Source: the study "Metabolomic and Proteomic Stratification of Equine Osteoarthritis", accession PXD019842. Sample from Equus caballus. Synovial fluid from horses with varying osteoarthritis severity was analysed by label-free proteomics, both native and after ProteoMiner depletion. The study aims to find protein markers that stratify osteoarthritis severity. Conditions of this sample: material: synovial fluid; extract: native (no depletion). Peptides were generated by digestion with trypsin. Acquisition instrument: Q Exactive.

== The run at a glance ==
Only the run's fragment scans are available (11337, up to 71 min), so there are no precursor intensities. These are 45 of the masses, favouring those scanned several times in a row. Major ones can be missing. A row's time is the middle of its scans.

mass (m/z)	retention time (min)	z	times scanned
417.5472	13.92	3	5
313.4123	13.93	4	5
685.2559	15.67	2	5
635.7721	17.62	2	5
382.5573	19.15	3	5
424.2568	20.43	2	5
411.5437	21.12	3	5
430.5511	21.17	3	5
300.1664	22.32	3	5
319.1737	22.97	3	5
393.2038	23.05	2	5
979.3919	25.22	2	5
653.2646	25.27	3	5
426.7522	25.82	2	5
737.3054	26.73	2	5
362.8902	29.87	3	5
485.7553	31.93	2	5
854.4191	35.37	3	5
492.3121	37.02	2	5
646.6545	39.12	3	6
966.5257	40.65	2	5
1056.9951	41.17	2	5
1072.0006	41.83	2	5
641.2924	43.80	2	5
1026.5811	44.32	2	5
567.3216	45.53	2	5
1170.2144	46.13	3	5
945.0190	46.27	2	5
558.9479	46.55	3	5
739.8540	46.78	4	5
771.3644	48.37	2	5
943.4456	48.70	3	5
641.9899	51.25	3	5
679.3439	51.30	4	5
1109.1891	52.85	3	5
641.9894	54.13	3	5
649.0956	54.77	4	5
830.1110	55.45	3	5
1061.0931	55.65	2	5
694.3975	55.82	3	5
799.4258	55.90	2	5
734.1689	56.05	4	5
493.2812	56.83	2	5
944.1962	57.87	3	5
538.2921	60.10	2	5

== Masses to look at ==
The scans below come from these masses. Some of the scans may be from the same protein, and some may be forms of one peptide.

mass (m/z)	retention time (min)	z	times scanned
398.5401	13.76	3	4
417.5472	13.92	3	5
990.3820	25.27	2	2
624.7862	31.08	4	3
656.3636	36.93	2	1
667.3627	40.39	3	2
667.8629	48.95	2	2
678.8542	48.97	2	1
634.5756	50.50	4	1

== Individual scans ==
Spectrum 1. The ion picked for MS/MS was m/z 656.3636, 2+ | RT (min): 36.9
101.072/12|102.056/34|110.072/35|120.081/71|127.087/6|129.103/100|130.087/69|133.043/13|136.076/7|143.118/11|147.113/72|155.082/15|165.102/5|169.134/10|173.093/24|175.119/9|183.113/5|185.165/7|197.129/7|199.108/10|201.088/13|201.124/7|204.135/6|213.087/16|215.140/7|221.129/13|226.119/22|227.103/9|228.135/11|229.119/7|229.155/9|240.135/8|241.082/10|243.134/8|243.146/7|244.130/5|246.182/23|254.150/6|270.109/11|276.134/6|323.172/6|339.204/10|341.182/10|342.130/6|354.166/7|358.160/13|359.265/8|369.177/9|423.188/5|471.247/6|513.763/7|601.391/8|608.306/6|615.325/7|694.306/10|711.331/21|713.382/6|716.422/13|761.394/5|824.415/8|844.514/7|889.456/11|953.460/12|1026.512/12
Call: (-17.03)-QELNKDLELVK
Confidence in the match: near certain, 99%
Protein: Apolipoprotein A-I (APOA1, A0A9L0RR06)
Fragment annotation:
| m/z | ion |
|---|---|
| 101.072 | imm. Q |
| 102.056 | imm. E |
| 129.103 | y(1)-H2O |
| 130.087 | y(1)-NH3 |
| 147.113 | y(1) |
| 213.087 | a(2) |
| 229.155 | y(2)-NH3 |
| 241.082 | b(2) |
| 246.182 | y(2) |
| 354.166 | b(3) |
| 358.160 | int. DLE |
| 359.265 | y(3) |
| 471.247 | int. DLEL |
| 601.391 | y(5) |
| 694.306 | b(6)-NH3 |
| 711.331 | b(6) |
| 716.422 | y(6) |
| 824.415 | b(7) |
| 844.514 | y(7) |
| 953.460 | b(8) |

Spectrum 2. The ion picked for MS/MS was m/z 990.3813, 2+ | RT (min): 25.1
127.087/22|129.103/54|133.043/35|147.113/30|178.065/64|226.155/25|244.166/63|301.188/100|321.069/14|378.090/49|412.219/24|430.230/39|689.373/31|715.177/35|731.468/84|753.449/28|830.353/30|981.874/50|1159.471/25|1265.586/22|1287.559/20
Call: C(+57.02)C(+57.02)GAEDKEAC(+57.02)FAEEGPK plus a sodium ion in place of a proton (+21.982 Da), site not determined
Confidence in the match: very likely, 90%
Protein: a variant or close relative of Albumin (ALB, P35747)
Fragment annotation:
| m/z | ion |
|---|---|
| 129.103 | y(1)-H2O |
| 133.043 | a(1) |
| 147.113 | y(1) |
| 226.155 | y(2)-H2O |
| 244.166 | y(2) |
| 301.188 | y(3) |
| 321.069 | b(2) |
| 378.090 | b(3) |
| 412.219 | y(4)-H2O |
| 430.230 | y(4) |
| 830.353 | y(15)^2 |
| 981.874 | p-NH3^2 |
| 1159.471 | y(10) |
| 1287.559 | y(11) |

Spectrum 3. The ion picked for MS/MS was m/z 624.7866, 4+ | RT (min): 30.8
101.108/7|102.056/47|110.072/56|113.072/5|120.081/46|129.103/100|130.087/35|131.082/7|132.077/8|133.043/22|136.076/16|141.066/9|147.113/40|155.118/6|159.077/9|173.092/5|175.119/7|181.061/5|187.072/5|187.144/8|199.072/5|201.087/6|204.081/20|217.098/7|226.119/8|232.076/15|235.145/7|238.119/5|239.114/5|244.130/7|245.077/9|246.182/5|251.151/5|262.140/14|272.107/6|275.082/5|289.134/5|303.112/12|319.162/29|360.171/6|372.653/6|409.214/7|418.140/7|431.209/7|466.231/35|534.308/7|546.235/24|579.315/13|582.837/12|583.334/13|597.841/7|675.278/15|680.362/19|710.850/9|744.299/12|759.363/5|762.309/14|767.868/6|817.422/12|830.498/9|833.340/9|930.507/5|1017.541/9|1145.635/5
Call: KC(+57.02)AADESAENC(+57.02)DKSLHTLFGDK
Confidence in the match: near certain, 99%
Protein: Albumin (ALB, P35747)
Fragment annotation:
| m/z | ion |
|---|---|
| 101.108 | a(1) |
| 102.056 | imm. E |
| 110.072 | imm. H |
| 120.081 | imm. F |
| 129.103 | y(1)-H2O |
| 130.087 | y(1)-NH3 |
| 131.082 | int. SA-CO |
| 133.043 | imm. C(cam) |
| 141.066 | int. SA-H2O |
| 147.113 | y(1) |
| 159.077 | int. SA |
| 173.092 | int. AE-CO |
| 187.072 | int. AD |
| 201.087 | int. AE |
| 204.081 | int. C(+57.02)A-CO |
| 232.076 | int. C(+57.02)A |
| 239.114 | int. HT |
| 244.130 | y(2)-H2O |
| 245.077 | int. DE |
| 251.151 | int. LH |
| 262.140 | y(2) |
| 272.107 | b(2)-NH3 |
| 275.082 | int. NC(+57.02) |
| 289.134 | b(2) |
| 303.112 | int. C(+57.02)AA |
| 319.162 | y(3) |
| 360.171 | b(3) |
| 372.653 | b(7)-H2O^2 |
| 409.214 | y(7)^2 |
| 418.140 | int. C(+57.02)AAD |
| 431.209 | b(4) |
| 466.231 | y(4) |
| 546.235 | b(5) |
| 579.315 | y(5) |
| 675.278 | b(6) |
| 680.362 | y(6) |
| 710.850 | y(12)^2 |
| 744.299 | b(7)-H2O |
| 759.363 | y(13)-NH3^2 |
| 762.309 | b(7) |
| 767.868 | y(13)^2 |
| 817.422 | y(7) |
| 833.340 | b(8) |
| 930.507 | y(8) |
| 1017.541 | y(9) |
| 1145.635 | y(10) |

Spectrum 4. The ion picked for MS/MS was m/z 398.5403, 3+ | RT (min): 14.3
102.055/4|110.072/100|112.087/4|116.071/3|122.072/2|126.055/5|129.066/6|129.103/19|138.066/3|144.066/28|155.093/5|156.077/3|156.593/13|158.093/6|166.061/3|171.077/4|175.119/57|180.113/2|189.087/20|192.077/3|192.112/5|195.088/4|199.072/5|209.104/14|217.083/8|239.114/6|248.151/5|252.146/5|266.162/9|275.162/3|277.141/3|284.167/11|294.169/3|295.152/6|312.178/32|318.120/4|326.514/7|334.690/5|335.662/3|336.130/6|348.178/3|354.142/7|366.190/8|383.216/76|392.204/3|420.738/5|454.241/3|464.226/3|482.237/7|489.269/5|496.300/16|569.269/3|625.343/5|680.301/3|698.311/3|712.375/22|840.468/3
Call: DTHKSEIAHR
Confidence in the match: near certain, 99%
Protein: Albumin (ALB, P35747)
Fragment annotation:
| m/z | ion |
|---|---|
| 102.055 | imm. E |
| 110.072 | imm. H |
| 112.087 | imm. R-NH3 |
| 156.593 | y(2)^2 |
| 158.093 | y(1)-NH3 |
| 175.119 | y(1) |
| 189.087 | a(2) |
| 192.112 | y(3)^2 |
| 199.072 | b(2)-H2O |
| 209.104 | int. AH |
| 217.083 | b(2) |
| 239.114 | int. TH |
| 266.162 | int. HK |
| 294.169 | y(2)-H2O |
| 295.152 | y(2)-NH3 |
| 312.178 | y(2) |
| 326.514 | y(8)^3 |
| 336.130 | b(3)-H2O |
| 348.178 | y(6)-NH3^2 |
| 354.142 | b(3) |
| 366.190 | y(3)-NH3 |
| 383.216 | y(3) |
| 420.738 | y(7)^2 |
| 454.241 | a(4) |
| 464.226 | b(4)-H2O |
| 482.237 | b(4) |
| 489.269 | y(8)^2 |
| 496.300 | y(4) |
| 569.269 | b(5) |
| 625.343 | y(5) |
| 680.301 | b(6)-H2O |
| 698.311 | b(6) |
| 712.375 | y(6) |
| 840.468 | y(7) |

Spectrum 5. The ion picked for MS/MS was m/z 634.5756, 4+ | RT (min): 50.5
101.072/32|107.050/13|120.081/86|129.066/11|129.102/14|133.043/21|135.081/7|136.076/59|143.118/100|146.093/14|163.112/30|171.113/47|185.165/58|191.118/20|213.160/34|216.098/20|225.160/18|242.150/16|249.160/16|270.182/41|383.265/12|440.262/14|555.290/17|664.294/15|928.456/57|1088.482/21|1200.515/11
Call: GLVLVAFSQYLQQC(+57.02)PFEDH(+57.02)VK
Confidence in the match: toss-up, 40%
Protein: Albumin (ALB, P35747), if the peptide is right
Fragment annotation:
| m/z | ion |
|---|---|
| 101.072 | imm. Q |
| 120.081 | imm. F |
| 129.102 | y(1)-H2O |
| 133.043 | imm. C(cam) |
| 136.076 | imm. Y |
| 143.118 | a(2) |
| 171.113 | b(2) |
| 185.165 | int. LV-CO |
| 213.160 | int. LV |
| 216.098 | int. SQ |
| 242.150 | int. LQ |
| 270.182 | b(3) |
| 383.265 | b(4) |
| 440.262 | y(3) |
| 555.290 | y(4) |
| 664.294 | y(10)-NH3^2 |
| 928.456 | y(7) |
| 1088.482 | y(8) |

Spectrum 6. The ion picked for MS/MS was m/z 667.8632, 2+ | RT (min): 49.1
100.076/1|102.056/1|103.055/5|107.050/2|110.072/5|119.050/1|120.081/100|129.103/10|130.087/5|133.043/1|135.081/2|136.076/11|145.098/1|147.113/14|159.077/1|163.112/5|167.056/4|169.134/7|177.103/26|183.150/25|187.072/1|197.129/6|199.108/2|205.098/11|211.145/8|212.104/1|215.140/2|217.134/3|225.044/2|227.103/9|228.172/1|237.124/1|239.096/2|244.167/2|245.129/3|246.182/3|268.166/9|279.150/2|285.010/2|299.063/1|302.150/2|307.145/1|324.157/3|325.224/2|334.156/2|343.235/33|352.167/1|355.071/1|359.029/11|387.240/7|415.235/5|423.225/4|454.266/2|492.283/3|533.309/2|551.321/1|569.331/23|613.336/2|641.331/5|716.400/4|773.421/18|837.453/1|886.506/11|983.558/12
Call: GFFPLGFPEPVK
Confidence in the match: near certain, 99%
Protein: Ig-like domain-containing protein (H9GZV1)
Fragment annotation:
| m/z | ion |
|---|---|
| 102.056 | imm. E |
| 120.081 | imm. F |
| 129.103 | y(1)-H2O |
| 130.087 | y(1)-NH3 |
| 147.113 | y(1) |
| 169.134 | int. PV-CO |
| 177.103 | a(2) |
| 183.150 | int. PL-CO |
| 197.129 | int. PV |
| 199.108 | int. PE-CO |
| 205.098 | b(2) |
| 211.145 | int. PL |
| 217.134 | int. FP-CO |
| 227.103 | int. PE |
| 228.172 | y(2)-H2O |
| 245.129 | int. FP |
| 246.182 | y(2) |
| 268.166 | int. PLG |
| 302.150 | int. GFP |
| 324.157 | int. PEP |
| 325.224 | y(3)-H2O |
| 334.156 | b(3)-H2O |
| 343.235 | y(3) |
| 352.167 | b(3) |
| 415.235 | int. FPLG |
| 423.225 | int. PEPV |
| 454.266 | y(4)-H2O |
| 492.283 | y(9)^2 |
| 551.321 | y(5)-H2O |
| 569.331 | y(5) |
| 641.331 | int. PLGFPE |
| 716.400 | y(6) |
| 773.421 | y(7) |
| 886.506 | y(8) |
| 983.558 | y(9) |

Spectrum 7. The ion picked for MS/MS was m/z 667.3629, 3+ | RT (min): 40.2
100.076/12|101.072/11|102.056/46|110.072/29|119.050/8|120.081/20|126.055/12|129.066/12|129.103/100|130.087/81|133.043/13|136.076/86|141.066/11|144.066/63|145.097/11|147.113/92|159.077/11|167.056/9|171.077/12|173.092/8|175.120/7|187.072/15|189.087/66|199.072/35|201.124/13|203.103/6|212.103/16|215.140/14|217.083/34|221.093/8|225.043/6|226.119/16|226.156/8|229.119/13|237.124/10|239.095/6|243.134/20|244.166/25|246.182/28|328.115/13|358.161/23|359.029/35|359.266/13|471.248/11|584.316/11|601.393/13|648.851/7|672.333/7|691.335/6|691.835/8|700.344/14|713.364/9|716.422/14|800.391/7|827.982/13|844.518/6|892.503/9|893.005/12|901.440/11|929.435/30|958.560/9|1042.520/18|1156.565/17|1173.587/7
Relative to scan 1, the neutral mass is about 688.35 Da heavier. Recurring here: scan 1's y(1), y(2), y(3), y(5), y(6) and y(7). Moved by the same mass: scan 1's b(2) to 929.435 (b(8) here), b(3) to 1042.520 (b(9) here).
Call: DTEGLRQELNKDLELVK
Confidence in the match: near certain, 99%
Protein: Apolipoprotein A-I (APOA1, A0A9L0RR06)
Fragment annotation:
| m/z | ion |
|---|---|
| 101.072 | imm. Q |
| 102.056 | imm. E |
| 129.103 | y(1)-H2O |
| 130.087 | y(1)-NH3 |
| 147.113 | y(1) |
| 159.077 | int. EG-CO |
| 187.072 | int. EG |
| 189.087 | a(2) |
| 199.072 | b(2)-H2O |
| 201.124 | int. DL-CO |
| 215.140 | int. EL-CO |
| 217.083 | b(2) |
| 229.119 | int. DL |
| 243.134 | int. EL |
| 246.182 | y(2) |
| 328.115 | b(3)-H2O |
| 358.161 | int. DLE |
| 359.266 | y(3) |
| 471.248 | int. DLEL |
| 601.393 | y(5) |
| 672.333 | b(6) |
| 691.335 | b(12)-H2O^2 |
| 691.835 | b(12)-NH3^2 |
| 700.344 | b(12)^2 |
| 716.422 | y(6) |
| 800.391 | b(7) |
| 827.982 | y(14)^2 |
| 844.518 | y(7) |
| 892.503 | y(15)^2 |
| 893.005 | y(15)^2 iso1 |
| 901.440 | a(8) |
| 929.435 | b(8) |
| 958.560 | y(8) |
| 1042.520 | b(9) |
| 1156.565 | b(10) |

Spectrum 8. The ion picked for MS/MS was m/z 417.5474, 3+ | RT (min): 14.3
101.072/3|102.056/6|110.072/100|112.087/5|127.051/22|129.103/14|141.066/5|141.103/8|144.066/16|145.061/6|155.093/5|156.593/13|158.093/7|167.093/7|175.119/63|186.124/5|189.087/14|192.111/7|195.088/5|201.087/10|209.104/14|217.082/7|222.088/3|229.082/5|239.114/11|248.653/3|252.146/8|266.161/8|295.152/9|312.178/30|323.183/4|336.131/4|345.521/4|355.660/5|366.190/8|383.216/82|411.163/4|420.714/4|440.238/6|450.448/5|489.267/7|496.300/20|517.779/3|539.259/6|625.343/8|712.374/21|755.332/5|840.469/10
Call: DTH(+57.02)KSEIAHR
Confidence in the match: toss-up, 45%
Next best: (+57.02)-DTHKSEIAHR, long shot, 25%
Protein: Albumin (ALB, P35747), if the peptide is right
Fragment annotation (top candidate):
| m/z | ion |
|---|---|
| 102.056 | imm. E |
| 110.072 | imm. H |
| 112.087 | imm. R-NH3 |
| 156.593 | y(2)^2 |
| 158.093 | y(1)-NH3 |
| 175.119 | y(1) |
| 189.087 | a(2) |
| 192.111 | y(3)^2 |
| 209.104 | int. AH |
| 217.082 | b(2) |
| 248.653 | y(4)^2 |
| 295.152 | y(2)-NH3 |
| 312.178 | y(2) |
| 323.183 | int. H(+57.02)K |
| 345.521 | y(8)^3 |
| 366.190 | y(3)-NH3 |
| 383.216 | y(3) |
| 411.163 | b(3) |
| 496.300 | y(4) |
| 517.779 | y(8)^2 |
| 539.259 | b(4) |
| 625.343 | y(5) |
| 712.374 | y(6) |
| 755.332 | b(6) |
| 840.469 | y(7) |

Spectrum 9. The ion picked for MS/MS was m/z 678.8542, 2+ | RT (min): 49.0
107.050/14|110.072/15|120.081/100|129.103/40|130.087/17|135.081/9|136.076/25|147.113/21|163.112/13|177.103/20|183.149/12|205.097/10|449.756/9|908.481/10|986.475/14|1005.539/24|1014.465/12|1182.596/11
Call: GFFPLGFPEPVK and a sodium ion in place of a proton (+21.982 Da), position not fixed by the fragments
Confidence in the match: toss-up, 40%
Protein: Ig-like domain-containing protein (H9GZV1), if the peptide is right
Fragment annotation:
| m/z | ion |
|---|---|
| 120.081 | imm. F |
| 129.103 | y(1)-H2O |
| 130.087 | y(1)-NH3 |
| 147.113 | y(1) |
| 177.103 | a(2) |
| 205.097 | b(2) |
| 908.481 | y(8) |
| 986.475 | a(9) |
| 1005.539 | y(9) |
| 1014.465 | b(9) |

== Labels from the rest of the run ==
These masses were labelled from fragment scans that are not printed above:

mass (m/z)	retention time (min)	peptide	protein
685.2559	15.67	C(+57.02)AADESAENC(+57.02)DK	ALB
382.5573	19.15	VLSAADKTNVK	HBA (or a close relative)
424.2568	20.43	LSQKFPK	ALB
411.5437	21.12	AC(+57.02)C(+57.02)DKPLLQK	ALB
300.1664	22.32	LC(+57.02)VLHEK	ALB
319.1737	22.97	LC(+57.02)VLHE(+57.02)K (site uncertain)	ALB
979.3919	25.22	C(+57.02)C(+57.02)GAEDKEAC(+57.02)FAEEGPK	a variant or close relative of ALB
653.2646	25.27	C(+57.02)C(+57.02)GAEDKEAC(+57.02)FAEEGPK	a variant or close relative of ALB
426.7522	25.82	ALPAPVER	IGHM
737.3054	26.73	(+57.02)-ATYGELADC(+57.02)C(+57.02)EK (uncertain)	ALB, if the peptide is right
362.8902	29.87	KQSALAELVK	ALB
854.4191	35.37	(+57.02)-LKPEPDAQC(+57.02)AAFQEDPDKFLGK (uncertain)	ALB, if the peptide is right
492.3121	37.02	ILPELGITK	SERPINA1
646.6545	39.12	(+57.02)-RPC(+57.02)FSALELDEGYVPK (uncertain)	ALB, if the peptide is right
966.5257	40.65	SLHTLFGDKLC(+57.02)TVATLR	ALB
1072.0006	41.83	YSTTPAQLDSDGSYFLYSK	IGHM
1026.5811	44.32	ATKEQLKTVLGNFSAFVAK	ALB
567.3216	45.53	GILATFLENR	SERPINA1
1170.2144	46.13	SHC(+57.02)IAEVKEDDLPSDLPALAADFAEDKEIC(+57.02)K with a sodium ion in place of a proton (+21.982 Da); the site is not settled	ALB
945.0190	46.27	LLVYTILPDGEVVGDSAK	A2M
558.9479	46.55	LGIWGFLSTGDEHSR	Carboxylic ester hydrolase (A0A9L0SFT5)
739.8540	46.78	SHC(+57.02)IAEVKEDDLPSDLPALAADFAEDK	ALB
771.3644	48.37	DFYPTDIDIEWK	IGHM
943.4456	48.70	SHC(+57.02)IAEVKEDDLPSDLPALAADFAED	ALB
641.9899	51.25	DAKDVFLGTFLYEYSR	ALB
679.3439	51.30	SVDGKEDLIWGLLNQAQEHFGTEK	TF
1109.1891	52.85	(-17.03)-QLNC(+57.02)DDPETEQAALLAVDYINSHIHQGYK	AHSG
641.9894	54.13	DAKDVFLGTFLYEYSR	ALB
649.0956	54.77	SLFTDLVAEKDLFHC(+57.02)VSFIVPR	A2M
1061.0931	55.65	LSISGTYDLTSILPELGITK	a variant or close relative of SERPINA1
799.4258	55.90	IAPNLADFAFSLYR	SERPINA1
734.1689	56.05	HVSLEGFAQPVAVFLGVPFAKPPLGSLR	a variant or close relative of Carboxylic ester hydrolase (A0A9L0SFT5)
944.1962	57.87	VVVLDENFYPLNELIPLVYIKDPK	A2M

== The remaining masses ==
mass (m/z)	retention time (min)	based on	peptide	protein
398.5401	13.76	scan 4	DTHKSEIAHR	ALB
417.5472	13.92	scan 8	DTH(+57.02)KSEIAHR (only a guess)	ALB, if the peptide is right
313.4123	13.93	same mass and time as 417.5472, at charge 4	DTH(+57.02)KSEIAHR (only a guess)	ALB, if the peptide is right
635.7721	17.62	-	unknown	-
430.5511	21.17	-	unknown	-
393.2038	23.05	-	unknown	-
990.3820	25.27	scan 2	C(+57.02)C(+57.02)GAEDKEAC(+57.02)FAEEGPK + a sodium ion in place of a proton (+21.982 Da) (site open)	a variant or close relative of ALB
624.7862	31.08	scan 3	KC(+57.02)AADESAENC(+57.02)DKSLHTLFGDK	ALB
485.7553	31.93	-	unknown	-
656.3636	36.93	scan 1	(-17.03)-QELNKDLELVK	APOA1
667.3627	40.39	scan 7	DTEGLRQELNKDLELVK	APOA1
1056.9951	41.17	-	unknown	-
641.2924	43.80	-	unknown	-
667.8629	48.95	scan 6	GFFPLGFPEPVK	Ig-like domain-containing protein (H9GZV1)
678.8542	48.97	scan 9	GFFPLGFPEPVK + a sodium ion in place of a proton (+21.982 Da) (site open) (only a guess)	Ig-like domain-containing protein (H9GZV1), if the peptide is right
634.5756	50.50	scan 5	GLVLVAFSQYLQQC(+57.02)PFEDH(+57.02)VK (only a guess)	ALB, if the peptide is right
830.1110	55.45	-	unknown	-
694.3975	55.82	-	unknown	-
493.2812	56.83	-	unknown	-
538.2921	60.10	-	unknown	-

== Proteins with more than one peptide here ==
- Scans 1 and 7: 2 peptides of Apolipoprotein A-I (APOA1, A0A9L0RR06). These scans cover residues 101-117 of its 251 residues.
- Scans 2, 3 and 4: 3 peptides of Albumin (ALB, P35747) or of its close relatives. Scans 5 and 8 may belong here too.